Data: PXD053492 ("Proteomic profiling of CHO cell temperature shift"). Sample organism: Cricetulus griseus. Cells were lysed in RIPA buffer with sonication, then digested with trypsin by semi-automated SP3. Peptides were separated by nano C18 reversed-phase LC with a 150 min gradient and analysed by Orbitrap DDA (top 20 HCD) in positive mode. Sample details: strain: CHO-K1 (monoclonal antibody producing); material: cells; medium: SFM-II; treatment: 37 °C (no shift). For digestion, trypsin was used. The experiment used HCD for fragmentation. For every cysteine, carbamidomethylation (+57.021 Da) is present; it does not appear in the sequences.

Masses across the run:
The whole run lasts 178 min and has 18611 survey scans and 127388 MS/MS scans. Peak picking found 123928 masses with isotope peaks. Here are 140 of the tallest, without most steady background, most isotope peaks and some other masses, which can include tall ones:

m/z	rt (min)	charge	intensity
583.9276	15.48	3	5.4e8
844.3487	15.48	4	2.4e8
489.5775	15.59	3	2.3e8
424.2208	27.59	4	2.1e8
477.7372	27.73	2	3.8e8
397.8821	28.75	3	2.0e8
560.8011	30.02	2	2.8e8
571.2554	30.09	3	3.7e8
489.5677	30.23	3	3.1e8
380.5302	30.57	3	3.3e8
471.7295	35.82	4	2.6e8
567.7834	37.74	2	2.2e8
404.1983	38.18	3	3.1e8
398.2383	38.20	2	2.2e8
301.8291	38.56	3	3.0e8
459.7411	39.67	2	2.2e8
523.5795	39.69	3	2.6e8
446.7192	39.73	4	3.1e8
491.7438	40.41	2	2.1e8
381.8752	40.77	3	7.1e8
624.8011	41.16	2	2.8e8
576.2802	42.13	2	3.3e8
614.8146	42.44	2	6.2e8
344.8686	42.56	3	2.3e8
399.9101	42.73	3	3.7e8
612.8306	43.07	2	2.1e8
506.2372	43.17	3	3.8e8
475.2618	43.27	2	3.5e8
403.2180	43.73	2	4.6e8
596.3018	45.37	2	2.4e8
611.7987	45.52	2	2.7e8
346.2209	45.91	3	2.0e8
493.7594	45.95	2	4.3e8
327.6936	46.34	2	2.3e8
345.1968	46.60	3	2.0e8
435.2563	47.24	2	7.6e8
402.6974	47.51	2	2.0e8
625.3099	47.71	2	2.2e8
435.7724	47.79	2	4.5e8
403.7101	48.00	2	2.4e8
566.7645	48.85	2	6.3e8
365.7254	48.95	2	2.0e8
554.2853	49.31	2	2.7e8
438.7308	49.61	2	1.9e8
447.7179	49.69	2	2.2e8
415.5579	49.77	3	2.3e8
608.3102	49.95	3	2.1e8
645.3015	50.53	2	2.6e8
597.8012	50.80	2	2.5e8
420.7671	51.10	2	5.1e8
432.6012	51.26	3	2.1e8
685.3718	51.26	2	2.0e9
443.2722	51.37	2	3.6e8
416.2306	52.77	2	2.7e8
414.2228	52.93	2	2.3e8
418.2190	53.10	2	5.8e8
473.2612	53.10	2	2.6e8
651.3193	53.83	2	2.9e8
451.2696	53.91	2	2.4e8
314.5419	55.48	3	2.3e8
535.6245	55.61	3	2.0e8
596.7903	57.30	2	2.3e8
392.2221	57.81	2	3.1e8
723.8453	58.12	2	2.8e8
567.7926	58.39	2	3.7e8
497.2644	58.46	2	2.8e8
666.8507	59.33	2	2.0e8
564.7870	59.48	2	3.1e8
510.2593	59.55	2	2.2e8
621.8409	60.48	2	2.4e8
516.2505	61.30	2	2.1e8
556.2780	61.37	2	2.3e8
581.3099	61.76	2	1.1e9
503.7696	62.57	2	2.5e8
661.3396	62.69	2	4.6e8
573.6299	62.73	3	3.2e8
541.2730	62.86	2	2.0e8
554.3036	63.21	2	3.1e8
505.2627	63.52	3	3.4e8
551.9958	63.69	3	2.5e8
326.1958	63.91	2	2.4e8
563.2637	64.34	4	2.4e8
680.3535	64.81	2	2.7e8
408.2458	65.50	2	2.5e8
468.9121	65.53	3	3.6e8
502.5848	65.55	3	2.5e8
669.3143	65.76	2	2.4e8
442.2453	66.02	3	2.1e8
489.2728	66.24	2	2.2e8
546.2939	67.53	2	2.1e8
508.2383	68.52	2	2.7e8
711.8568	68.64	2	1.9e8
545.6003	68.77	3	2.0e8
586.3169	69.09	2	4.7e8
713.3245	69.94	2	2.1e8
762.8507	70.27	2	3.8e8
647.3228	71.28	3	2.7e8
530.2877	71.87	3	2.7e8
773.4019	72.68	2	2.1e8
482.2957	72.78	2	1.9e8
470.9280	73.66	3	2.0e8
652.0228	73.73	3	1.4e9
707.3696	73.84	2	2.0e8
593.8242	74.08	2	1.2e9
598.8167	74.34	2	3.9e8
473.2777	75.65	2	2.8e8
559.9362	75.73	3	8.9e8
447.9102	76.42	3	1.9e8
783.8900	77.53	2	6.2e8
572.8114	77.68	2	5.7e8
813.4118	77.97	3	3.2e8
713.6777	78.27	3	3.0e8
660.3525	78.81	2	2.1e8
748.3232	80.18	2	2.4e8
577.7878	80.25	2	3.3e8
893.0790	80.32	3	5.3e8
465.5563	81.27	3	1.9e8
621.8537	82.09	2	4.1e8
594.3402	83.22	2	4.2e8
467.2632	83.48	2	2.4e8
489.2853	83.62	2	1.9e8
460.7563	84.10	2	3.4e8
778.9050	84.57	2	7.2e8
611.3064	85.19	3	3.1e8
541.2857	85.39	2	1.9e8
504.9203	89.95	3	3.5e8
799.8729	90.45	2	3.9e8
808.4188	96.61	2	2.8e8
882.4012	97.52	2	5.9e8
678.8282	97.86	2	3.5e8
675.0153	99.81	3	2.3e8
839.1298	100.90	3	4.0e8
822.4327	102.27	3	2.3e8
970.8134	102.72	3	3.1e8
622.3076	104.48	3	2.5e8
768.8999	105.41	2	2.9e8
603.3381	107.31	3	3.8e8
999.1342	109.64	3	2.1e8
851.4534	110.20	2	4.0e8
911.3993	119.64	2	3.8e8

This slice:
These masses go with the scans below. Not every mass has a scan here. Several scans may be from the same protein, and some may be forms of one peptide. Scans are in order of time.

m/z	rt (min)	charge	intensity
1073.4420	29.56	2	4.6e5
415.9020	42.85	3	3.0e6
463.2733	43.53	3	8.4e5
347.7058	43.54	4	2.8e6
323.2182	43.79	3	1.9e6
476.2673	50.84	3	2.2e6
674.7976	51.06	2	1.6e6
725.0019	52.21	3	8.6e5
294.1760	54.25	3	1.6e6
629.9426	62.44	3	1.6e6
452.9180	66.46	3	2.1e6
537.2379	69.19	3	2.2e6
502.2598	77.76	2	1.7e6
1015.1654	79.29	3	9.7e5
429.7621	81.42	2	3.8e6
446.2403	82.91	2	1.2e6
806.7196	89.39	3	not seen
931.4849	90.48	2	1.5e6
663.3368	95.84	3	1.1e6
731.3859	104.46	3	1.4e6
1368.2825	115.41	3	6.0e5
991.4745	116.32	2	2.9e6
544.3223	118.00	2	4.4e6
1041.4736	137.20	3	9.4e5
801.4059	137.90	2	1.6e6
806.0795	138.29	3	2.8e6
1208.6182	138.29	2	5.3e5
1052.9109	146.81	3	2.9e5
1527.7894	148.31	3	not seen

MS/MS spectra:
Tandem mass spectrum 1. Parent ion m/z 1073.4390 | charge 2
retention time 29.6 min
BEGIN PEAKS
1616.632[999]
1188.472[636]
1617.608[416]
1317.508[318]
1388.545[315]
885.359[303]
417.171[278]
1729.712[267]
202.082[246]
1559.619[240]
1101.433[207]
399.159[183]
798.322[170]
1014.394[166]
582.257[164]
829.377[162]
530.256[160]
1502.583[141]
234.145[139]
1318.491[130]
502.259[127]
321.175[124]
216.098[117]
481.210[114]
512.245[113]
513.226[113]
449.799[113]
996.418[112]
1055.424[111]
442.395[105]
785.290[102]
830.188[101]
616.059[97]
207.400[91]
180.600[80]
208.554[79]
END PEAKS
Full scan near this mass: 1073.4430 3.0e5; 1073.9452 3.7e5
Putative peptide: NSSQLGGNAESSESSETCSSK (firm, 99%)
Matched peaks:
BEGIN PEAKS
1616.632[999] (y16)
1188.472[636] (y11)
1617.608[416] (?)
1317.508[318] (y12)
1388.545[315] (y13)
885.359[303] (y8)
417.171[278] (b4)
1729.712[267] (y17)
202.082[246] (b2)
1559.619[240] (y15)
1101.433[207] (y10)
399.159[183] (b4-H2O)
798.322[170] (y7)
1014.394[166] (y9)
582.257[164] (y5)
829.377[162] (b9)
530.256[160] (b5)
1502.583[141] (y14)
234.145[139] (y2)
1318.491[130] (?)
502.259[127] (a5)
321.175[124] (y3)
216.098[117] (internal SQ)
481.210[114] (y4)
512.245[113] (b5-H2O)
513.226[113] (b5-NH3)
449.799[113] (?)
996.418[112] (?)
1055.424[111] (?)
442.395[105] (?)
785.290[102] (?)
830.188[101] (?)
616.059[97] (?)
207.400[91] (?)
180.600[80] (?)
208.554[79] (?)
END PEAKS

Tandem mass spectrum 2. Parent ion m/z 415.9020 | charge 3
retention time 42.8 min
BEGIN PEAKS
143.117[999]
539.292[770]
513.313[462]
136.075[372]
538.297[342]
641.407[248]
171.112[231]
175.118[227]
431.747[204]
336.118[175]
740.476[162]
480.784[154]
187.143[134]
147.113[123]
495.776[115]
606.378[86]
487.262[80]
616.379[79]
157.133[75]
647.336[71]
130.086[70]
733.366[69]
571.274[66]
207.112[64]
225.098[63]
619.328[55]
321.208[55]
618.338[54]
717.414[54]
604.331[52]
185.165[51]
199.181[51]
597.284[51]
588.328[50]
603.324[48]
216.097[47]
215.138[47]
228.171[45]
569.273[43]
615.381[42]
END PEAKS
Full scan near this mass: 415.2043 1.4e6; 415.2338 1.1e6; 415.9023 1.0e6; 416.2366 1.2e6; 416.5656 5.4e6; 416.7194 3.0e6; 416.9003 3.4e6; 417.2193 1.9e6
Putative peptide: AVDGYVKPQIR (firm, 99%)
Matched peaks:
BEGIN PEAKS
143.117[999] (a2)
539.292[770] (?)
513.313[462] (y4)
136.075[372] (imm(Y))
538.297[342] (y9 2+)
641.407[248] (y5)
171.112[231] (b2)
175.118[227] (y1)
431.747[204] (?)
336.118[175] (internal DGY)
740.476[162] (y6)
480.784[154] (y8 2+)
187.143[134] (?)
147.113[123] (?)
495.776[115] (?)
606.378[86] (?)
487.262[80] (?)
616.379[79] (?)
157.133[75] (?)
647.336[71] (?)
130.086[70] (?)
733.366[69] (?)
571.274[66] (?)
207.112[64] (?)
225.098[63] (?)
619.328[55] (?)
321.208[55] (y5 2+)
618.338[54] (?)
717.414[54] (?)
604.331[52] (?)
185.165[51] (?)
199.181[51] (?)
597.284[51] (?)
588.328[50] (?)
603.324[48] (?)
216.097[47] (?)
215.138[47] (?)
228.171[45] (internal VK)
569.273[43] (?)
615.381[42] (?)
END PEAKS

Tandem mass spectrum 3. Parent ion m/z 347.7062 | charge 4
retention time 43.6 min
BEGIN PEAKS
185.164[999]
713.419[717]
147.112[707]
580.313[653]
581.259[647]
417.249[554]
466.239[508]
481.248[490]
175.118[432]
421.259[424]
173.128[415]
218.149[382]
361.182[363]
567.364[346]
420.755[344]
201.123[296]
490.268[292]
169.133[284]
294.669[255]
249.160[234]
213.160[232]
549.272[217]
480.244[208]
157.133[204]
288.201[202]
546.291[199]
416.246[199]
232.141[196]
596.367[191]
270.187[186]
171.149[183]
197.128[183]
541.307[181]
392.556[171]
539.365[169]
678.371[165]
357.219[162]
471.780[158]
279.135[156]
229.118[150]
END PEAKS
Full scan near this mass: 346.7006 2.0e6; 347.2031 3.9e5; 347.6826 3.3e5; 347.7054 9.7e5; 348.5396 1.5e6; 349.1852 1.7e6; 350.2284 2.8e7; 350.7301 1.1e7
Putative peptide: LVPVSTLHSLHGK (good, 90%)
Matched peaks:
BEGIN PEAKS
185.164[999] (a2)
713.419[717] (?)
147.112[707] (y1)
580.313[653] (?)
581.259[647] (?)
417.249[554] (?)
466.239[508] (?)
481.248[490] (?)
175.118[432] (?)
421.259[424] (?)
173.128[415] (?)
218.149[382] (?)
361.182[363] (?)
567.364[346] (?)
420.755[344] (?)
201.123[296] (?)
490.268[292] (y9 2+)
169.133[284] (?)
294.669[255] (y11 4+)
249.160[234] (?)
213.160[232] (b2)
549.272[217] (?)
480.244[208] (?)
157.133[204] (?)
288.201[202] (?)
546.291[199] (?)
416.246[199] (?)
232.141[196] (?)
596.367[191] (?)
270.187[186] (?)
171.149[183] (?)
197.128[183] (?)
541.307[181] (y5)
392.556[171] (y11 3+)
539.365[169] (?)
678.371[165] (y6)
357.219[162] (?)
471.780[158] (?)
279.135[156] (?)
229.118[150] (?)
END PEAKS

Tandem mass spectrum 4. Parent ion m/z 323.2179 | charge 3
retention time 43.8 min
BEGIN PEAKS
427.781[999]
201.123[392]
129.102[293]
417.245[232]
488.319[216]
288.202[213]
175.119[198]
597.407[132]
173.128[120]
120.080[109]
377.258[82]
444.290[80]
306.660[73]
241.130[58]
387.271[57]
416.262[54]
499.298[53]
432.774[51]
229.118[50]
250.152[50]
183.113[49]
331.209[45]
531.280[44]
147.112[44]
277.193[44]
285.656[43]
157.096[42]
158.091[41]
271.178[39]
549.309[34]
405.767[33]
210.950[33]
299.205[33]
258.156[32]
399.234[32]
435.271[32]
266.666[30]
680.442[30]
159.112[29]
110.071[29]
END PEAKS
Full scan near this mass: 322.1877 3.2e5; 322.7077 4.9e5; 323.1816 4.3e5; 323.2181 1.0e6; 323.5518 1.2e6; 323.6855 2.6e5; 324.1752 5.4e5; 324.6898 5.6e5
Putative peptide: LTRPLVLR (firm, 99%)
Matched peaks:
BEGIN PEAKS
427.781[999] (y7 2+)
201.123[392] (?)
129.102[293] (?)
417.245[232] (?)
488.319[216] (?)
288.202[213] (y2)
175.119[198] (y1)
597.407[132] (y5)
173.128[120] (?)
120.080[109] (?)
377.258[82] (y6 2+)
444.290[80] (?)
306.660[73] (?)
241.130[58] (?)
387.271[57] (y3)
416.262[54] (?)
499.298[53] (?)
432.774[51] (?)
229.118[50] (?)
250.152[50] (?)
183.113[49] (?)
331.209[45] (?)
531.280[44] (?)
147.112[44] (?)
277.193[44] (?)
285.656[43] (?)
157.096[42] (?)
158.091[41] (y1-NH3)
271.178[39] (y2-NH3)
549.309[34] (?)
405.767[33] (?)
210.950[33] (?)
299.205[33] (y5 2+)
258.156[32] (internal TR)
399.234[32] (?)
435.271[32] (?)
266.666[30] (?)
680.442[30] (b6)
159.112[29] (?)
110.071[29] (?)
END PEAKS

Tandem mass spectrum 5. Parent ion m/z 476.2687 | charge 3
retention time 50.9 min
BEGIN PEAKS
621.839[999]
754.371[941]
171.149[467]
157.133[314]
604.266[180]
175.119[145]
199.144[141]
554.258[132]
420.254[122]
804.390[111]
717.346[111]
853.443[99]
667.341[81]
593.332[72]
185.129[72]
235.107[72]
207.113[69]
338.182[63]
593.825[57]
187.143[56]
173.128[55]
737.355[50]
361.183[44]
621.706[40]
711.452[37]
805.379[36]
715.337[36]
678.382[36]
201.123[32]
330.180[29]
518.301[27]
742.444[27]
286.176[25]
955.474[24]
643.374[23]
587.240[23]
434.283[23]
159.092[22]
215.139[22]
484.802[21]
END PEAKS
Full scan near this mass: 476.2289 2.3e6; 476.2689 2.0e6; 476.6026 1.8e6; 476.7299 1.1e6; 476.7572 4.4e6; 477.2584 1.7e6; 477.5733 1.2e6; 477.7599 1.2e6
Putative peptide: ALGGCTRPNVILR (firm, 99%)
Matched peaks:
BEGIN PEAKS
621.839[999] (y11 2+)
754.371[941] (?)
171.149[467] (?)
157.133[314] (a2)
604.266[180] (?)
175.119[145] (y1)
199.144[141] (?)
554.258[132] (?)
420.254[122] (?)
804.390[111] (?)
717.346[111] (?)
853.443[99] (?)
667.341[81] (?)
593.332[72] (y10 2+)
185.129[72] (b2)
235.107[72] (?)
207.113[69] (?)
338.182[63] (?)
593.825[57] (?)
187.143[56] (?)
173.128[55] (?)
737.355[50] (?)
361.183[44] (?)
621.706[40] (?)
711.452[37] (y6)
805.379[36] (?)
715.337[36] (?)
678.382[36] (y12 2+)
201.123[32] (?)
330.180[29] (?)
518.301[27] (?)
742.444[27] (?)
286.176[25] (?)
955.474[24] (?)
643.374[23] (?)
587.240[23] (?)
434.283[23] (y7 2+)
159.092[22] (?)
215.139[22] (?)
484.802[21] (y8 2+)
END PEAKS

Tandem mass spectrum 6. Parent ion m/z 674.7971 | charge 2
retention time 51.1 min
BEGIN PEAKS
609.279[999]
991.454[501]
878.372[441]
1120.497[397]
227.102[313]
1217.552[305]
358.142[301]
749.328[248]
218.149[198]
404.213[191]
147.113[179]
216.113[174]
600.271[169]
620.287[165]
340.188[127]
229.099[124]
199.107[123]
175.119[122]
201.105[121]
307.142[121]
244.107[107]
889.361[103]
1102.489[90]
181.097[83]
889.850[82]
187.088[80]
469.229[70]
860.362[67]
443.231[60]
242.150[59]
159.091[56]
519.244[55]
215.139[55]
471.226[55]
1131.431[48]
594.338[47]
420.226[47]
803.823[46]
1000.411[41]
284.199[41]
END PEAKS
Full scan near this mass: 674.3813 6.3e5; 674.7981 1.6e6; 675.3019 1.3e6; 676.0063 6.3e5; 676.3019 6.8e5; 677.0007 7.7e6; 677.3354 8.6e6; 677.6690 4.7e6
Putative peptide: MPELEETDGEAK (firm, 99%)
Matched peaks:
BEGIN PEAKS
609.279[999] (y11 2+)
991.454[501] (y9)
878.372[441] (y8)
1120.497[397] (y10)
227.102[313] (internal PE)
1217.552[305] (y11)
358.142[301] (b3)
749.328[248] (y7)
218.149[198] (y2)
404.213[191] (y4)
147.113[179] (y1)
216.113[174] (?)
600.271[169] (b5)
620.287[165] (y6)
340.188[127] (internal PEL)
229.099[124] (b2)
199.107[123] (internal PE-CO)
175.119[122] (?)
201.105[121] (a2)
307.142[121] (?)
244.107[107] (?)
889.361[103] (?)
1102.489[90] (y10-H2O)
181.097[83] (?)
889.850[82] (?)
187.088[80] (?)
469.229[70] (internal PELE)
860.362[67] (y8-H2O)
443.231[60] (a4)
242.150[59] (?)
159.091[56] (?)
519.244[55] (y5)
215.139[55] (?)
471.226[55] (b4)
1131.431[48] (?)
594.338[47] (?)
420.226[47] (?)
803.823[46] (?)
1000.411[41] (?)
284.199[41] (?)
END PEAKS

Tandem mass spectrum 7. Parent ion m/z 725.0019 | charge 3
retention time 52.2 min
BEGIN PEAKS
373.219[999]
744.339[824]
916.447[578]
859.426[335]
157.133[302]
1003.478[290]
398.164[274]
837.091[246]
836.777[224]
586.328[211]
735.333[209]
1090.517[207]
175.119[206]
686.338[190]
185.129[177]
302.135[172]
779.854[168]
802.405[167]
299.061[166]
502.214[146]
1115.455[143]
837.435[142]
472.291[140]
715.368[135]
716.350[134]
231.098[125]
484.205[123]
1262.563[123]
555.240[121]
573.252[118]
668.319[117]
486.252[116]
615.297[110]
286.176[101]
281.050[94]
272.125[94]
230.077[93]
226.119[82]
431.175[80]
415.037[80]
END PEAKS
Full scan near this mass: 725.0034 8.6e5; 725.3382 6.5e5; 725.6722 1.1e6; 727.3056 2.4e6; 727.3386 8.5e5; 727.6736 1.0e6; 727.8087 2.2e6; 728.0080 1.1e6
Putative peptide: AITEAEAPGAGDSSGGSENVPTR (firm, 99%)
Matched peaks:
BEGIN PEAKS
373.219[999] (y3)
744.339[824] (y16 2+)
916.447[578] (y9)
859.426[335] (y8)
157.133[302] (a2)
1003.478[290] (y10)
398.164[274] (internal PGAGD)
837.091[246] (?)
836.777[224] (?)
586.328[211] (y5)
735.333[209] (y16-H2O 2+)
1090.517[207] (y11)
175.119[206] (y1)
686.338[190] (b7)
185.129[177] (b2)
302.135[172] (internal TEA)
779.854[168] (y17 2+)
802.405[167] (y7)
299.061[166] (?)
502.214[146] (?)
1115.455[143] (?)
837.435[142] (?)
472.291[140] (y4)
715.368[135] (y6)
716.350[134] (?)
231.098[125] (internal TE)
484.205[123] (?)
1262.563[123] (y13)
555.240[121] (?)
573.252[118] (?)
668.319[117] (b7-H2O)
486.252[116] (b5)
615.297[110] (b6)
286.176[101] (b3)
281.050[94] (?)
272.125[94] (internal AEA)
230.077[93] (?)
226.119[82] (internal APG)
431.175[80] (internal TEAE)
415.037[80] (?)
END PEAKS

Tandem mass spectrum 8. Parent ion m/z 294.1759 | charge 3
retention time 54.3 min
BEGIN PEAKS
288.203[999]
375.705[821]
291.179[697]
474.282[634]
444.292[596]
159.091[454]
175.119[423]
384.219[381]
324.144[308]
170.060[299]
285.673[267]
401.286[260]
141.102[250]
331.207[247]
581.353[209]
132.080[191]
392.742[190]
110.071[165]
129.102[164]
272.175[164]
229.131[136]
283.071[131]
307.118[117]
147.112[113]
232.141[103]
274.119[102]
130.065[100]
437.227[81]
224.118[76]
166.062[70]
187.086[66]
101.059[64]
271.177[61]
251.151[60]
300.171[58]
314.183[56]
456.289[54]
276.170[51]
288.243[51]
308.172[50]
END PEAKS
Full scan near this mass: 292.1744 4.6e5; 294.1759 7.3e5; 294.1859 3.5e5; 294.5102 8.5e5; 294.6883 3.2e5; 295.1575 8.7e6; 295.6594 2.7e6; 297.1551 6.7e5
Putative peptide: LWHLVGR (firm, 99%)
Matched peaks:
BEGIN PEAKS
288.203[999] (?)
375.705[821] (y6-NH3 2+)
291.179[697] (y5 2+)
474.282[634] (?)
444.292[596] (y4)
159.091[454] (imm(W))
175.119[423] (y1)
384.219[381] (y6 2+)
324.144[308] (internal WH)
170.060[299] (?)
285.673[267] (?)
401.286[260] (?)
141.102[250] (?)
331.207[247] (y3)
581.353[209] (y5)
132.080[191] (?)
392.742[190] (?)
110.071[165] (imm(H))
129.102[164] (?)
272.175[164] (a2)
229.131[136] (?)
283.071[131] (?)
307.118[117] (?)
147.112[113] (?)
232.141[103] (y2)
274.119[102] (?)
130.065[100] (?)
437.227[81] (b3)
224.118[76] (?)
166.062[70] (?)
187.086[66] (?)
101.059[64] (?)
271.177[61] (?)
251.151[60] (internal HL)
300.171[58] (b2)
314.183[56] (y3-NH3)
456.289[54] (?)
276.170[51] (?)
288.243[51] (?)
308.172[50] (?)
END PEAKS

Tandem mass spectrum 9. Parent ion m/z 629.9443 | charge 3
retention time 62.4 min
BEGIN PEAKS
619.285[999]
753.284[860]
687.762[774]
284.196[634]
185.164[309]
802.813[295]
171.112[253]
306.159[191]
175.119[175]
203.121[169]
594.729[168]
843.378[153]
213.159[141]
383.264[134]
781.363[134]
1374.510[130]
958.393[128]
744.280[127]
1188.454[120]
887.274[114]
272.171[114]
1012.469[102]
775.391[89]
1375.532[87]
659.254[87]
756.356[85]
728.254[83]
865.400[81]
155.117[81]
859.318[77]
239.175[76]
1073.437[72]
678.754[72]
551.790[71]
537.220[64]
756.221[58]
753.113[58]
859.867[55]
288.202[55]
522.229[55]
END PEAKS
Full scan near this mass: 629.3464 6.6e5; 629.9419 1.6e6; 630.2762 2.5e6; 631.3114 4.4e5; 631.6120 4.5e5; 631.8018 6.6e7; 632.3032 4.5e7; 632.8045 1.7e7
Putative peptide: GIIVMGEDDDSHPSEMR (firm, 99%)
Matched peaks:
BEGIN PEAKS
619.285[999] (y5)
753.284[860] (y13 2+)
687.762[774] (y12 2+)
284.196[634] (b3)
185.164[309] (internal IV-CO)
802.813[295] (y14 2+)
171.112[253] (b2)
306.159[191] (y2)
175.119[175] (y1)
203.121[169] (?)
594.729[168] (y10 2+)
843.378[153] (y7)
213.159[141] (internal IV)
383.264[134] (b4)
781.363[134] (?)
1374.510[130] (y12)
958.393[128] (y8)
744.280[127] (y13-H2O 2+)
1188.454[120] (y10)
887.274[114] (?)
272.171[114] (?)
1012.469[102] (?)
775.391[89] (?)
1375.532[87] (?)
659.254[87] (y11 2+)
756.356[85] (y6)
728.254[83] (?)
865.400[81] (?)
155.117[81] (?)
859.318[77] (?)
239.175[76] (?)
1073.437[72] (y9)
678.754[72] (y12-H2O 2+)
551.790[71] (?)
537.220[64] (y9 2+)
756.221[58] (?)
753.113[58] (?)
859.867[55] (?)
288.202[55] (?)
522.229[55] (y4)
END PEAKS

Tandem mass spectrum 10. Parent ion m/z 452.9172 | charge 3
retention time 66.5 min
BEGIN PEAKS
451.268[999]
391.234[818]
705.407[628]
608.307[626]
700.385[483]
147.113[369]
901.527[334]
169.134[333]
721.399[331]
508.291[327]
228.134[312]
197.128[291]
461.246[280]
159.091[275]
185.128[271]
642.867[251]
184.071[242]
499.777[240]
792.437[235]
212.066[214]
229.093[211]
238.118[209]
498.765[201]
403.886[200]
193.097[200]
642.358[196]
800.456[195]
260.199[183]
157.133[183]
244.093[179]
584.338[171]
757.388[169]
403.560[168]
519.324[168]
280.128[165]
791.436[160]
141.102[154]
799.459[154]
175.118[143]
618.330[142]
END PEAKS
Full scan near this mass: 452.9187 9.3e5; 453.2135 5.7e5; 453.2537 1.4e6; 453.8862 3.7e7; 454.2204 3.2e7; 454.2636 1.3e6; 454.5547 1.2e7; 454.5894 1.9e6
Putative peptide: NNLNPVWKPFK (firm, 99%)
Matched peaks:
BEGIN PEAKS
451.268[999] (y7 2+)
391.234[818] (y3)
705.407[628] (y5)
608.307[626] (?)
700.385[483] (?)
147.113[369] (y1)
901.527[334] (y7)
169.134[333] (internal PV-CO)
721.399[331] (?)
508.291[327] (y8 2+)
228.134[312] (internal NL)
197.128[291] (internal PV)
461.246[280] (?)
159.091[275] (imm(W))
185.128[271] (?)
642.867[251] (?)
184.071[242] (?)
499.777[240] (y8-NH3 2+)
792.437[235] (?)
212.066[214] (b2-NH3)
229.093[211] (b2)
238.118[209] (?)
498.765[201] (?)
403.886[200] (?)
193.097[200] (?)
642.358[196] (?)
800.456[195] (?)
260.199[183] (?)
157.133[183] (?)
244.093[179] (?)
584.338[171] (?)
757.388[169] (?)
403.560[168] (?)
519.324[168] (y4)
280.128[165] (?)
791.436[160] (?)
141.102[154] (?)
799.459[154] (?)
175.118[143] (?)
618.330[142] (?)
END PEAKS

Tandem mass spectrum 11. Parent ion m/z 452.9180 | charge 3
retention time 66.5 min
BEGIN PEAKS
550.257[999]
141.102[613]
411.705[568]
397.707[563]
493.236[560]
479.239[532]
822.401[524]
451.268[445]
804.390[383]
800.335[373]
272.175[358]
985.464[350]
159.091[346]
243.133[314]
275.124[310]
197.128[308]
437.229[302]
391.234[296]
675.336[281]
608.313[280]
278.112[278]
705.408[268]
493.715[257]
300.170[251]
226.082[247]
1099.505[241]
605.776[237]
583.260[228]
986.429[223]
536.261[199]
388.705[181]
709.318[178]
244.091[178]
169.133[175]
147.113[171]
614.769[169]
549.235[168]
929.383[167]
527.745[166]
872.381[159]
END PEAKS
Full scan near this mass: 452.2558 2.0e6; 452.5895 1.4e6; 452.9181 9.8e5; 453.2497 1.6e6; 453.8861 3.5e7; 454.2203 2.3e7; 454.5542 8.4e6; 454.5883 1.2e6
Same precursor as scan 10 and at about the same time. The peaks in common include scan 10's y1, y3, y5 and y7 2+.
Putative peptide: NNLNPVWKPFK (good, 90%)
Matched peaks:
BEGIN PEAKS
550.257[999] (?)
141.102[613] (?)
411.705[568] (?)
397.707[563] (?)
493.236[560] (?)
479.239[532] (?)
822.401[524] (?)
451.268[445] (y7 2+)
804.390[383] (?)
800.335[373] (?)
272.175[358] (?)
985.464[350] (?)
159.091[346] (imm(W))
243.133[314] (?)
275.124[310] (?)
197.128[308] (?)
437.229[302] (?)
391.234[296] (y3)
675.336[281] (?)
608.313[280] (?)
278.112[278] (?)
705.408[268] (y5)
493.715[257] (?)
300.170[251] (?)
226.082[247] (?)
1099.505[241] (?)
605.776[237] (?)
583.260[228] (?)
986.429[223] (?)
536.261[199] (?)
388.705[181] (?)
709.318[178] (?)
244.091[178] (?)
169.133[175] (?)
147.113[171] (y1)
614.769[169] (?)
549.235[168] (?)
929.383[167] (?)
527.745[166] (?)
872.381[159] (?)
END PEAKS

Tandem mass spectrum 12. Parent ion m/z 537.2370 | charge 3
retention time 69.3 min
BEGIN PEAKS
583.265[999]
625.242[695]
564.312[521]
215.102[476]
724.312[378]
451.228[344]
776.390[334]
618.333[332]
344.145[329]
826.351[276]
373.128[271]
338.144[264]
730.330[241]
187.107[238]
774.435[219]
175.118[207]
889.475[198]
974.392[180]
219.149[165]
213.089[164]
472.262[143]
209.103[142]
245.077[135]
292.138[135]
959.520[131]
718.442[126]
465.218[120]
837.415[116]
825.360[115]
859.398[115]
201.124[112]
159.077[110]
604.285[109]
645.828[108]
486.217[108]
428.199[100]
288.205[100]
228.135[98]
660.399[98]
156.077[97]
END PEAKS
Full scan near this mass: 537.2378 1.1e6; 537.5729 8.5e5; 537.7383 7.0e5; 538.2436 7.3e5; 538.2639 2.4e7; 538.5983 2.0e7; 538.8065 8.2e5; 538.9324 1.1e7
Putative peptide: unassigned

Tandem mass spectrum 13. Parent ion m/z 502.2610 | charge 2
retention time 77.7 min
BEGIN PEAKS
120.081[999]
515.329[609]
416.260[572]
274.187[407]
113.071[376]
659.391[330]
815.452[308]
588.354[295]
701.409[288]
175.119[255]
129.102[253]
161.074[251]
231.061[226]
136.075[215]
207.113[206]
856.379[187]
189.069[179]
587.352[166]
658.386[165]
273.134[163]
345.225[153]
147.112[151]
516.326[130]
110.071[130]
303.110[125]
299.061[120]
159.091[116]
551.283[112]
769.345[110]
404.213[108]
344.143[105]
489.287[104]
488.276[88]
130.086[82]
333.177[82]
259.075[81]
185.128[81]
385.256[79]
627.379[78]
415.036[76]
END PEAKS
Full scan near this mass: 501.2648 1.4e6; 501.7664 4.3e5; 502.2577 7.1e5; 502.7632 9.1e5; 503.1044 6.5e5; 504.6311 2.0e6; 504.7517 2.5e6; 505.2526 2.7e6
Putative peptide: GMNWVAGLR (firm, 99%)
Matched peaks:
BEGIN PEAKS
120.081[999] (?)
515.329[609] (y5)
416.260[572] (y4)
274.187[407] (?)
113.071[376] (?)
659.391[330] (?)
815.452[308] (y7)
588.354[295] (?)
701.409[288] (y6)
175.119[255] (y1)
129.102[253] (?)
161.074[251] (a2)
231.061[226] (?)
136.075[215] (?)
207.113[206] (?)
856.379[187] (?)
189.069[179] (b2)
587.352[166] (?)
658.386[165] (?)
273.134[163] (?)
345.225[153] (y3)
147.112[151] (?)
516.326[130] (?)
110.071[130] (?)
303.110[125] (b3)
299.061[120] (?)
159.091[116] (imm(W))
551.283[112] (?)
769.345[110] (?)
404.213[108] (?)
344.143[105] (?)
489.287[104] (?)
488.276[88] (?)
130.086[82] (?)
333.177[82] (?)
259.075[81] (?)
185.128[81] (?)
385.256[79] (?)
627.379[78] (?)
415.036[76] (?)
END PEAKS

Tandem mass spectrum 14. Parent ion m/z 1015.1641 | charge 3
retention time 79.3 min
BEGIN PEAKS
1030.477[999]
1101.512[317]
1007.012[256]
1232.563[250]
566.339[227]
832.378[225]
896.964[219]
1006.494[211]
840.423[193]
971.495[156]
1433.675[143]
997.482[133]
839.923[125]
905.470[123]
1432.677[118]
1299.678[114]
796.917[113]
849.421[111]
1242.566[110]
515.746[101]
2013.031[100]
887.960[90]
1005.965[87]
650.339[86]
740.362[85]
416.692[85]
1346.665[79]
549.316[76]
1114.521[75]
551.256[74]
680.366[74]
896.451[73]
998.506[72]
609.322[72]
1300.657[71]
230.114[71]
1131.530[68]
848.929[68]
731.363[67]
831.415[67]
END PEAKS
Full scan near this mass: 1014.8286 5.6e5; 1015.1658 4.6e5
Putative peptide: no peptide assigned

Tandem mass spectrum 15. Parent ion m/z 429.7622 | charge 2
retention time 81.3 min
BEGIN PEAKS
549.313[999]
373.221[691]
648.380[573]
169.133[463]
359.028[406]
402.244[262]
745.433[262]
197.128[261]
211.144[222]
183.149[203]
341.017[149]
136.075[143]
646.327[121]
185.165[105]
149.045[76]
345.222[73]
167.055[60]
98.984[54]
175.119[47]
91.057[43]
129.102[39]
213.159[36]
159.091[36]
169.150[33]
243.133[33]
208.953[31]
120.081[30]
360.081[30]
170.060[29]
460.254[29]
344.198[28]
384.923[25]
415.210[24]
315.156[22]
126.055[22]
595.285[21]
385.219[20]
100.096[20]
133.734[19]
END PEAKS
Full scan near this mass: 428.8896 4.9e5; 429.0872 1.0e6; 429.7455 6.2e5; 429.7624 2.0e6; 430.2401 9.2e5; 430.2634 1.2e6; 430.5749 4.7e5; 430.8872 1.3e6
Putative peptide: LPVFGLGR (firm, 99%)
Matched peaks:
BEGIN PEAKS
549.313[999] (y5)
373.221[691] (y7 2+)
648.380[573] (y6)
169.133[463] (internal PV-CO)
359.028[406] (?)
402.244[262] (y4)
745.433[262] (y7)
197.128[261] (internal PV)
211.144[222] (b2)
183.149[203] (a2)
341.017[149] (?)
136.075[143] (?)
646.327[121] (?)
185.165[105] (?)
149.045[76] (?)
345.222[73] (y3)
167.055[60] (?)
98.984[54] (?)
175.119[47] (y1)
91.057[43] (?)
129.102[39] (?)
213.159[36] (?)
159.091[36] (?)
169.150[33] (?)
243.133[33] (?)
208.953[31] (?)
120.081[30] (imm(F))
360.081[30] (?)
170.060[29] (?)
460.254[29] (?)
344.198[28] (internal PVF)
384.923[25] (?)
415.210[24] (?)
315.156[22] (?)
126.055[22] (?)
595.285[21] (?)
385.219[20] (y4-NH3)
100.096[20] (?)
133.734[19] (?)
END PEAKS

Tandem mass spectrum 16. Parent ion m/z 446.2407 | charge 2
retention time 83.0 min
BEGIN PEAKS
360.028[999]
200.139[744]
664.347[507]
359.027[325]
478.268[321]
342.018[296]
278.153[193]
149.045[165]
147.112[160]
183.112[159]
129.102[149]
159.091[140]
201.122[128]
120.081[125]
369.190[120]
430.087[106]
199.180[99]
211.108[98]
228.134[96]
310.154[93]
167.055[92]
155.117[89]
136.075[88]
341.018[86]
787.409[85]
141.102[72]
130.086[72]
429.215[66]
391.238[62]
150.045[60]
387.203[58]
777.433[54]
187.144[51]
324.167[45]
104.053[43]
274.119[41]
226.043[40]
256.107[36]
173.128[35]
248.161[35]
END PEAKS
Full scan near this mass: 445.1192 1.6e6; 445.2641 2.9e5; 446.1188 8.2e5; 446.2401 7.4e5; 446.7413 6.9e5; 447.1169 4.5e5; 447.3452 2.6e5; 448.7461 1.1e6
Putative peptide: NLWSIMK (firm, 99%)
Matched peaks:
BEGIN PEAKS
360.028[999] (?)
200.139[744] (a2)
664.347[507] (y5)
359.027[325] (?)
478.268[321] (y4)
342.018[296] (?)
278.153[193] (y2)
149.045[165] (?)
147.112[160] (y1)
183.112[159] (internal SI-H2O)
129.102[149] (y1-H2O)
159.091[140] (imm(W))
201.122[128] (internal SI)
120.081[125] (?)
369.190[120] (internal LWS-H2O)
430.087[106] (?)
199.180[99] (?)
211.108[98] (b2-NH3)
228.134[96] (b2)
310.154[93] (?)
167.055[92] (?)
155.117[89] (?)
136.075[88] (?)
341.018[86] (?)
787.409[85] (?)
141.102[72] (?)
130.086[72] (y1-NH3)
429.215[66] (?)
391.238[62] (y3)
150.045[60] (?)
387.203[58] (internal LWS)
777.433[54] (y6)
187.144[51] (?)
324.167[45] (y5-NH3 2+)
104.053[43] (imm(M))
274.119[41] (internal WS)
226.043[40] (?)
256.107[36] (internal WS-H2O)
173.128[35] (internal SI-CO)
248.161[35] (?)
END PEAKS

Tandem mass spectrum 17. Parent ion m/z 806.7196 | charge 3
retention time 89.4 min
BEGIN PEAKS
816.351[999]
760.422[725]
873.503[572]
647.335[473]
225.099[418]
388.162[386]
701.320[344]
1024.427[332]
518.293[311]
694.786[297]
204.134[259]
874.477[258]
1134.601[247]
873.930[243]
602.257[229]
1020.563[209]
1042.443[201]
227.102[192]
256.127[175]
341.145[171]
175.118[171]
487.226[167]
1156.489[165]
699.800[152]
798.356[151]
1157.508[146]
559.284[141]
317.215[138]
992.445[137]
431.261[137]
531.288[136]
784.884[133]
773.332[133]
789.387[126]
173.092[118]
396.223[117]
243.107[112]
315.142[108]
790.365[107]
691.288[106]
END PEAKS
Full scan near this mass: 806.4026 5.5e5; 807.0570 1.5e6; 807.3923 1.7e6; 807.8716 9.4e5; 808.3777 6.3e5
Putative peptide: SHYVDVDPENQNFLLESNLGK (firm, 99%)
Matched peaks:
BEGIN PEAKS
816.351[999] (b7)
760.422[725] (y7)
873.503[572] (y8)
647.335[473] (y6)
225.099[418] (b2)
388.162[386] (b3)
701.320[344] (b6)
1024.427[332] (b9-H2O)
518.293[311] (y5)
694.786[297] (?)
204.134[259] (y2)
874.477[258] (?)
1134.601[247] (?)
873.930[243] (?)
602.257[229] (b5)
1020.563[209] (y9)
1042.443[201] (b9)
227.102[192] (internal PE)
256.127[175] (?)
341.145[171] (internal PEN)
175.118[171] (?)
487.226[167] (b4)
1156.489[165] (b10)
699.800[152] (b12 2+)
798.356[151] (?)
1157.508[146] (?)
559.284[141] (?)
317.215[138] (y3)
992.445[137] (?)
431.261[137] (y4)
531.288[136] (?)
784.884[133] (?)
773.332[133] (b13 2+)
789.387[126] (?)
173.092[118] (?)
396.223[117] (?)
243.107[112] (internal NQ)
315.142[108] (?)
790.365[107] (?)
691.288[106] (b12-NH3 2+)
END PEAKS

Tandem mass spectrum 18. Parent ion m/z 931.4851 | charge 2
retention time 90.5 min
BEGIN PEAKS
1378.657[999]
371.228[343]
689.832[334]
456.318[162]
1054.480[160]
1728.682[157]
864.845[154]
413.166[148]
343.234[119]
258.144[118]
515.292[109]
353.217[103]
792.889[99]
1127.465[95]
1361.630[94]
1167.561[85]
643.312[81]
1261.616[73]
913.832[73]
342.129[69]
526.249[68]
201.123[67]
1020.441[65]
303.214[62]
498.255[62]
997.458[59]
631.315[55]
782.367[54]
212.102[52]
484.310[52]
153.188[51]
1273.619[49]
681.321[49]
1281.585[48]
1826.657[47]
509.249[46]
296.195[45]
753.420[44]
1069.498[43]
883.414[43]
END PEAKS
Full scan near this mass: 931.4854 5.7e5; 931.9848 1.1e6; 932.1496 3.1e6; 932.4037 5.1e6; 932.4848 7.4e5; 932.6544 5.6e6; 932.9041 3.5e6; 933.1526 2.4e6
Putative peptide: ISLGIPNLGNTSQQEYK (firm, 99%)
Matched peaks:
BEGIN PEAKS
1378.657[999] (y12)
371.228[343] (b4)
689.832[334] (y12 2+)
456.318[162] (a5)
1054.480[160] (y9)
1728.682[157] (?)
864.845[154] (?)
413.166[148] (?)
343.234[119] (a4)
258.144[118] (internal SLG)
515.292[109] (?)
353.217[103] (b4-H2O)
792.889[99] (?)
1127.465[95] (?)
1361.630[94] (y12-NH3)
1167.561[85] (y10)
643.312[81] (?)
1261.616[73] (?)
913.832[73] (?)
342.129[69] (?)
526.249[68] (?)
201.123[67] (b2)
1020.441[65] (?)
303.214[62] (?)
498.255[62] (?)
997.458[59] (y8)
631.315[55] (?)
782.367[54] (y6)
212.102[52] (internal PN)
484.310[52] (b5)
153.188[51] (?)
1273.619[49] (?)
681.321[49] (y12-NH3 2+)
1281.585[48] (?)
1826.657[47] (?)
509.249[46] (?)
296.195[45] (b3-H2O)
753.420[44] (?)
1069.498[43] (?)
883.414[43] (y7)
END PEAKS

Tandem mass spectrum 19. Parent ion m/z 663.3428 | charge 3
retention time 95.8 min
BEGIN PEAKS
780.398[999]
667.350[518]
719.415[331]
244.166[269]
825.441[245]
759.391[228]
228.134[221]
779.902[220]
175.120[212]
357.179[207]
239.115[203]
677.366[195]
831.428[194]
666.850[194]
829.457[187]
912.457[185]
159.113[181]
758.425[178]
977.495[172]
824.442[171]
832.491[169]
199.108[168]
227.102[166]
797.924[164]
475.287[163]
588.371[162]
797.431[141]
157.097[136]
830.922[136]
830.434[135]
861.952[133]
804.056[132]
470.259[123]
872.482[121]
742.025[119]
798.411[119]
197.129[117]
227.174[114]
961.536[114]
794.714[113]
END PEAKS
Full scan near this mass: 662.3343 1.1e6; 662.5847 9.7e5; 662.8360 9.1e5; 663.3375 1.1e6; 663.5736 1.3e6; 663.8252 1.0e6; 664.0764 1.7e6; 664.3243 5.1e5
Putative peptide: INELPTEETEIMIVQTK (firm, 99%)
Matched peaks:
BEGIN PEAKS
780.398[999] (?)
667.350[518] (?)
719.415[331] (y6)
244.166[269] (?)
825.441[245] (?)
759.391[228] (?)
228.134[221] (b2)
779.902[220] (?)
175.120[212] (?)
357.179[207] (b3)
239.115[203] (?)
677.366[195] (?)
831.428[194] (?)
666.850[194] (?)
829.457[187] (?)
912.457[185] (?)
159.113[181] (?)
758.425[178] (?)
977.495[172] (?)
824.442[171] (?)
832.491[169] (y7)
199.108[168] (?)
227.102[166] (?)
797.924[164] (?)
475.287[163] (y4)
588.371[162] (y5)
797.431[141] (?)
157.097[136] (?)
830.922[136] (?)
830.434[135] (?)
861.952[133] (?)
804.056[132] (?)
470.259[123] (b4)
872.482[121] (?)
742.025[119] (?)
798.411[119] (?)
197.129[117] (?)
227.174[114] (?)
961.536[114] (y8)
794.714[113] (?)
END PEAKS

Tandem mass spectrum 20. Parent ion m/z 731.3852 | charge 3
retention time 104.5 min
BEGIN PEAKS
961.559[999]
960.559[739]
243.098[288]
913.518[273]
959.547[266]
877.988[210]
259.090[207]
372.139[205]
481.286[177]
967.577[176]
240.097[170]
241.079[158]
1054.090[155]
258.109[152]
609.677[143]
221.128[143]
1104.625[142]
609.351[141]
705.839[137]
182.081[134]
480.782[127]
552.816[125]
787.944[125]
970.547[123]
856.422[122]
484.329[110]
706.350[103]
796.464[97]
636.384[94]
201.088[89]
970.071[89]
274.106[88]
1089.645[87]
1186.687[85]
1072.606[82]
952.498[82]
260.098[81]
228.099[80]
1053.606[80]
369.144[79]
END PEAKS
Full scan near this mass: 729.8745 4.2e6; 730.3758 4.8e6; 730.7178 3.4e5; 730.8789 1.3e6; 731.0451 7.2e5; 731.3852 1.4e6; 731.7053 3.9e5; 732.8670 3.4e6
Putative peptide: DGTYYQLFVHGGQLQPVLR with an M+1 precursor (good, 85%)
Matched peaks:
BEGIN PEAKS
961.559[999] (?)
960.559[739] (?)
243.098[288] (?)
913.518[273] (?)
959.547[266] (?)
877.988[210] (y15 2+)
259.090[207] (?)
372.139[205] (?)
481.286[177] (?)
967.577[176] (y9)
240.097[170] (?)
241.079[158] (?)
1054.090[155] (?)
258.109[152] (?)
609.677[143] (?)
221.128[143] (?)
1104.625[142] (y10)
609.351[141] (?)
705.839[137] (?)
182.081[134] (?)
480.782[127] (?)
552.816[125] (y10 2+)
787.944[125] (y14-NH3 2+)
970.547[123] (?)
856.422[122] (?)
484.329[110] (y4)
706.350[103] (?)
796.464[97] (y14 2+)
636.384[94] (?)
201.088[89] (?)
970.071[89] (?)
274.106[88] (b3)
1089.645[87] (?)
1186.687[85] (y11-NH3)
1072.606[82] (?)
952.498[82] (?)
260.098[81] (?)
228.099[80] (?)
1053.606[80] (?)
369.144[79] (?)
END PEAKS

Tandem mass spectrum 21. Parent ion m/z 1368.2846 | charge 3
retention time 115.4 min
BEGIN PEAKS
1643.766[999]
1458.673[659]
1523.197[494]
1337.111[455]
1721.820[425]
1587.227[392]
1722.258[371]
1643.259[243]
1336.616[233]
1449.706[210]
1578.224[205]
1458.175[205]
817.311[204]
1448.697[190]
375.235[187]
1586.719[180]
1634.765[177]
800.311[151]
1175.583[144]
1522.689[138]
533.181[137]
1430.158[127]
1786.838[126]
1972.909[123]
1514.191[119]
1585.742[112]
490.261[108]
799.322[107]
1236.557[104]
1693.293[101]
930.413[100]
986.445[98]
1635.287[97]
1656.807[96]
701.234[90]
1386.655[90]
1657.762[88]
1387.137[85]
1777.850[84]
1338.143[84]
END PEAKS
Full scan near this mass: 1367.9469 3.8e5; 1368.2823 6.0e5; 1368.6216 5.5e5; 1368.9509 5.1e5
Putative peptide: SDTNDQGVLQEGSVSLEELEADEAHSADTQEVVEDSLR with an M+1 precursor (fair, 80%) / SDTNDQGVLQ[Deamidated]EGSVSLEELEADEAHSADTQEVVEDSLR (speculative, 5%)
Deamidation and a 13C precursor both add about 1 Da.
Matched peaks, taking the likeliest candidate:
BEGIN PEAKS
1643.766[999] (y30 2+ M+1)
1458.673[659] (y27 2+ M+1)
1523.197[494] (y28 2+ M+1)
1337.111[455] (y24 2+ M+1)
1721.820[425] (?)
1587.227[392] (y29 2+ M+1)
1722.258[371] (?)
1643.259[243] (y30 2+)
1336.616[233] (y24 2+)
1449.706[210] (y13 M+1)
1578.224[205] (y29-NH3 2+)
1458.175[205] (y27 2+)
817.311[204] (?)
1448.697[190] (y13)
375.235[187] (y3)
1586.719[180] (y29 2+)
1634.765[177] (y30-NH3 2+)
800.311[151] (b8-NH3)
1175.583[144] (y10)
1522.689[138] (y28 2+)
533.181[137] (b5)
1430.158[127] (?)
1786.838[126] (?)
1972.909[123] (?)
1514.191[119] (y28-NH3 2+)
1585.742[112] (y14)
490.261[108] (y4)
799.322[107] (b8-H2O)
1236.557[104] (y22 2+)
1693.293[101] (?)
930.413[100] (b9)
986.445[98] (y18 2+)
1635.287[97] (?)
1656.807[96] (?)
701.234[90] (b7-NH3)
1386.655[90] (?)
1657.762[88] (?)
1387.137[85] (?)
1777.850[84] (?)
1338.143[84] (?)
END PEAKS

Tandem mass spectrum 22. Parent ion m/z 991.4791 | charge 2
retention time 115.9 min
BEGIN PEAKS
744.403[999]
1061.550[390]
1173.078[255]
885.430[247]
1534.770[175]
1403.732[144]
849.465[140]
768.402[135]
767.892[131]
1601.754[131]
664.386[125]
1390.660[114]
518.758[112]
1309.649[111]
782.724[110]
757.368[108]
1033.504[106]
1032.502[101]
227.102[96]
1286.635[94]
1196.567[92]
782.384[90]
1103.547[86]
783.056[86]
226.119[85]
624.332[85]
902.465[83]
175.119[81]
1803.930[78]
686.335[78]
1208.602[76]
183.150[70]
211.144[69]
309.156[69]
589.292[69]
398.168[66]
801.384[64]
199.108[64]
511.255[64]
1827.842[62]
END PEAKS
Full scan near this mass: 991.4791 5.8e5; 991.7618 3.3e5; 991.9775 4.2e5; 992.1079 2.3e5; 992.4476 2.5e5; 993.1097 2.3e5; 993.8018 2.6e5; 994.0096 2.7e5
Putative peptide: not identified
Seems to contain ions of: KEIEDAAQFATADPEPPLEELGYHIYSSDPPFEVR (4+), giving y1 at 175.12, b6 at 686.34, y6 at 744.40, b7 at 757.37, b8 at 885.43, b9 at 1032.50, y11 at 1309.65

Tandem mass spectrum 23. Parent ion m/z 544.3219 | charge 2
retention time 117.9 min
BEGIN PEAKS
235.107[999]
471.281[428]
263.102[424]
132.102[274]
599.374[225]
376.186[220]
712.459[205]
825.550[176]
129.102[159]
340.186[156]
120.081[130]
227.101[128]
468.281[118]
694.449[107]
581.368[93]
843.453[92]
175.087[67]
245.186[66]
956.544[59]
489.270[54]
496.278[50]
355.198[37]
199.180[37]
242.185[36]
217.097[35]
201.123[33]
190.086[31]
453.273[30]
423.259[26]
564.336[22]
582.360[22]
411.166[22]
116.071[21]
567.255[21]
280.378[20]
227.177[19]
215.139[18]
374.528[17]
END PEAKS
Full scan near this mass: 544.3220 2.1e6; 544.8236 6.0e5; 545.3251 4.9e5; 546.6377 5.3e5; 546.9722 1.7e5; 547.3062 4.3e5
Putative peptide: no peptide assigned

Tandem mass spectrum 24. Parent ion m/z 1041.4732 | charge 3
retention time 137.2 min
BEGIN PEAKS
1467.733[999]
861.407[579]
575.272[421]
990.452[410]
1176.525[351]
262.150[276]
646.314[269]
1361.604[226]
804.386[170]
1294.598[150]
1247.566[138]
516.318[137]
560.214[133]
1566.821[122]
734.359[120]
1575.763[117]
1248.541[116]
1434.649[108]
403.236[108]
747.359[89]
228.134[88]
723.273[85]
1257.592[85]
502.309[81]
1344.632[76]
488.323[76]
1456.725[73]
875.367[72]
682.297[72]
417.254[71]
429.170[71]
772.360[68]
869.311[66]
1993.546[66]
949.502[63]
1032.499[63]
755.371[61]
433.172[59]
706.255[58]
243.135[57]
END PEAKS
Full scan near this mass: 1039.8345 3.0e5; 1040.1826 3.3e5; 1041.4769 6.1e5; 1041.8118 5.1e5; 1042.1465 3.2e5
Putative peptide: NAENMYYFSELALTLNAWEGGTAPTDSR with an M+1 precursor (firm, 98%)
Matched peaks:
BEGIN PEAKS
1467.733[999] (?)
861.407[579] (y9)
575.272[421] (y5)
990.452[410] (y10)
1176.525[351] (y11)
262.150[276] (y2)
646.314[269] (y6)
1361.604[226] (y13)
804.386[170] (y8)
1294.598[150] (?)
1247.566[138] (y12)
516.318[137] (?)
560.214[133] (b5)
1566.821[122] (?)
734.359[120] (?)
1575.763[117] (y15)
1248.541[116] (?)
1434.649[108] (?)
403.236[108] (?)
747.359[89] (y7)
228.134[88] (internal LN)
723.273[85] (b6)
1257.592[85] (?)
502.309[81] (?)
1344.632[76] (?)
488.323[76] (?)
1456.725[73] (?)
875.367[72] (?)
682.297[72] (?)
417.254[71] (?)
429.170[71] (b4)
772.360[68] (?)
869.311[66] (b7-NH3)
1993.546[66] (?)
949.502[63] (?)
1032.499[63] (?)
755.371[61] (?)
433.172[59] (?)
706.255[58] (b6-NH3)
243.135[57] (internal EL)
END PEAKS

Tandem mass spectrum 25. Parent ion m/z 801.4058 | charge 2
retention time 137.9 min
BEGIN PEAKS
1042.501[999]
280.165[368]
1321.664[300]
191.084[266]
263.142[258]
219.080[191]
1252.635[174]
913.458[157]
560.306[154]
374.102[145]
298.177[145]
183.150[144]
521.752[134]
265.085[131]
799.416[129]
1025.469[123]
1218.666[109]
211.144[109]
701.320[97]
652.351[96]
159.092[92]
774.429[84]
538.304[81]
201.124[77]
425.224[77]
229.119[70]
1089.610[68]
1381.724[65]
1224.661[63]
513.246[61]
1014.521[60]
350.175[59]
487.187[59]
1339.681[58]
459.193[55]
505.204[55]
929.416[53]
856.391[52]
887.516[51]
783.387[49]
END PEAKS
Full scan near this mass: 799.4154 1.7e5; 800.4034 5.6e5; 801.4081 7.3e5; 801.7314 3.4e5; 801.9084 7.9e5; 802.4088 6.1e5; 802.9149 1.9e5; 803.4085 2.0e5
Putative peptide: IPMPVNFNEPLSML (firm, 99%)
Matched peaks:
BEGIN PEAKS
1042.501[999] (b9)
280.165[368] (internal PLS-H2O)
1321.664[300] (b12-H2O)
191.084[266] (internal SM-CO)
263.142[258] (y2)
219.080[191] (internal SM)
1252.635[174] (b11)
913.458[157] (b8)
560.306[154] (y5)
374.102[145] (?)
298.177[145] (internal PLS)
183.150[144] (a2)
521.752[134] (?)
265.085[131] (?)
799.416[129] (b7)
1025.469[123] (b9-NH3)
1218.666[109] (?)
211.144[109] (b2)
701.320[97] (internal PVNFNE)
652.351[96] (b6)
159.092[92] (?)
774.429[84] (?)
538.304[81] (b5)
201.124[77] (internal LS)
425.224[77] (internal PMPV)
229.119[70] (?)
1089.610[68] (?)
1381.724[65] (?)
1224.661[63] (?)
513.246[61] (?)
1014.521[60] (?)
350.175[59] (y3)
487.187[59] (?)
1339.681[58] (b12)
459.193[55] (?)
505.204[55] (internal NFNE)
929.416[53] (?)
856.391[52] (?)
887.516[51] (?)
783.387[49] (?)
END PEAKS

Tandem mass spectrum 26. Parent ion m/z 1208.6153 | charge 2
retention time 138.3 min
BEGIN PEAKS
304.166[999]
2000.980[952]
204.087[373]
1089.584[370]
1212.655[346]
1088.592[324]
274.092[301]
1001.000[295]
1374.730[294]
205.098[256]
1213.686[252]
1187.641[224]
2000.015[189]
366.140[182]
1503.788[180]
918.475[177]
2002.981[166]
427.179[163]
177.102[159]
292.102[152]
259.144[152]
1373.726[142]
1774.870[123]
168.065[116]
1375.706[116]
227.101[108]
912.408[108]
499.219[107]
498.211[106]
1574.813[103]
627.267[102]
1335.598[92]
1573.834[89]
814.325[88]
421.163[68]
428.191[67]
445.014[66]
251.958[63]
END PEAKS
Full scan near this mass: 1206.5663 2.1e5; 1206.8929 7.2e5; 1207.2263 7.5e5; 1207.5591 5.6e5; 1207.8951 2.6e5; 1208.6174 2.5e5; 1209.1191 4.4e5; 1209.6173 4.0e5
Putative peptide: GFVIPEAEAEWVGLTLEEAVEK (good, 90%)
Matched peaks:
BEGIN PEAKS
304.166[999] (b3)
2000.980[952] (?)
204.087[373] (?)
1089.584[370] (?)
1212.655[346] (?)
1088.592[324] (y10)
274.092[301] (?)
1001.000[295] (?)
1374.730[294] (?)
205.098[256] (b2)
1213.686[252] (?)
1187.641[224] (y11)
2000.015[189] (y18)
366.140[182] (?)
1503.788[180] (?)
918.475[177] (y8)
2002.981[166] (?)
427.179[163] (?)
177.102[159] (a2)
292.102[152] (?)
259.144[152] (?)
1373.726[142] (y12)
1774.870[123] (?)
168.065[116] (?)
1375.706[116] (?)
227.101[108] (?)
912.408[108] (?)
499.219[107] (?)
498.211[106] (?)
1574.813[103] (?)
627.267[102] (internal PEAEAE)
1335.598[92] (?)
1573.834[89] (y14)
814.325[88] (?)
421.163[68] (?)
428.191[67] (?)
445.014[66] (?)
251.958[63] (?)
END PEAKS

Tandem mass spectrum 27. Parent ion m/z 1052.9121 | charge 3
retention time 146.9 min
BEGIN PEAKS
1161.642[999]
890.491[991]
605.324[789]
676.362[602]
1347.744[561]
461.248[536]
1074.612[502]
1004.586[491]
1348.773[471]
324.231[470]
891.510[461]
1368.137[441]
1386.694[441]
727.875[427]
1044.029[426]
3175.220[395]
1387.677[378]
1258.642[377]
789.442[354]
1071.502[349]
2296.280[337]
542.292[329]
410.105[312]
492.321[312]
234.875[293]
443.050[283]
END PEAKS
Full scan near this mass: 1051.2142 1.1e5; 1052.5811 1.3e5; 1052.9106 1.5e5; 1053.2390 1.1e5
Putative peptide: none found

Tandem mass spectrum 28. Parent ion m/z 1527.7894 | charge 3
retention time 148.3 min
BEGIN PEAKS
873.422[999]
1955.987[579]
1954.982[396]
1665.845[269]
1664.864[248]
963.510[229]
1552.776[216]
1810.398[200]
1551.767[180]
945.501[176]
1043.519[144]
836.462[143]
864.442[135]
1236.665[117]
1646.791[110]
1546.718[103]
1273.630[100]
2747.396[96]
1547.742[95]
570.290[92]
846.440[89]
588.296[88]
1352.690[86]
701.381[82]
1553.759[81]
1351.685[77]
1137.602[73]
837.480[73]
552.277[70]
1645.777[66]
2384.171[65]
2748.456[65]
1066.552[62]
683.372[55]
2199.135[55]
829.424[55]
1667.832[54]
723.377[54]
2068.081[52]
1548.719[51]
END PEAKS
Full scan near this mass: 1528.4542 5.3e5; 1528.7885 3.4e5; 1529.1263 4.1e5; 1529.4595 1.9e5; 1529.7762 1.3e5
Putative peptide: unknown

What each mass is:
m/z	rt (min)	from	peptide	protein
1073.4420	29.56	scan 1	NSSQLGGNAESSESSETCSSK	Cnot10
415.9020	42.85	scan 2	AVDGYVKPQIR	Signal transducer and activator of transcription (G3HLW8)
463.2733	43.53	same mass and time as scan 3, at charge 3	LVPVSTLHSLHGK	Wdr6
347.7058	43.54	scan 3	LVPVSTLHSLHGK	Wdr6
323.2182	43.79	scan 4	LTRPLVLR	Cpne3
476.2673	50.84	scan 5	ALGGCTRPNVILR	Wdr6
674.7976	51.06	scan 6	MPELEETDGEAK	Wdr6
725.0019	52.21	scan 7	AITEAEAPGAGDSSGGSENVPTR	Wdr6
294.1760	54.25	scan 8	LWHLVGR	Wdr6
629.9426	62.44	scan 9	GIIVMGEDDDSHPSEMR	Pithd1
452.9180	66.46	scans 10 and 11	NNLNPVWKPFK	Cpne3
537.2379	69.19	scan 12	not assigned	-
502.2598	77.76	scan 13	GMNWVAGLR	Wdr6
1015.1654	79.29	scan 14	not assigned	-
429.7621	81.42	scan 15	LPVFGLGR	Mrps34
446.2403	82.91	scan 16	NLWSIMK	Oxysterol-binding protein (A0A8C2QMY1)
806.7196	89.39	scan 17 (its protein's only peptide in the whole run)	SHYVDVDPENQNFLLESNLGK	Slc38a2 (rests on one peptide)
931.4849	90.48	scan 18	ISLGIPNLGNTSQQEYK	Abraxas2
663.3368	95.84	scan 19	INELPTEETEIMIVQTK	Brd4
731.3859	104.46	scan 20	DGTYYQLFVHGGQLQPVLR with an M+1 precursor	Wdr6
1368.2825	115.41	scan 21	SDTNDQGVLQEGSVSLEELEADEAHSADTQEVVEDSLR with an M+1 precursor (uncertain)	Tmx4
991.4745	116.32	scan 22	not assigned	-
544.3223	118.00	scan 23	not assigned	-
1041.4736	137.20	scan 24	NAENMYYFSELALTLNAWEGGTAPTDSR with an M+1 precursor	Oxysterol-binding protein (A0A8C2QMY1)
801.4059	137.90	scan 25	IPMPVNFNEPLSML	Oxysterol-binding protein (A0A8C2QMY1)
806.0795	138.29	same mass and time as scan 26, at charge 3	GFVIPEAEAEWVGLTLEEAVEK	Mrpl28
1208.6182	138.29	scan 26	GFVIPEAEAEWVGLTLEEAVEK	Mrpl28
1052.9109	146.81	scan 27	not assigned	-
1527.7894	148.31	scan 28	not assigned	-

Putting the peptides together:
- Scans 3, 5, 6, 7, 8, 13 and 20: 7 peptides of tRNA (34-2'-O)-methyltransferase regulator WDR6 (Wdr6, A0A8C2MPW1). These scans cover residues 324-330, 534-569, 588-606, 612-620, 684-696 and 1018-1029 of its 1123 residues.
- Scans 4, 10 and 11: 2 peptides of Copine-3 (Cpne3, G3I9G3). These scans cover residues 111-118 and 185-195 of its 533 residues.
- Scans 16, 24 and 25: 3 peptides of Oxysterol-binding protein (A0A8C2QMY1). These scans cover residues 416-422, 432-445 and 687-714 of its 805 residues.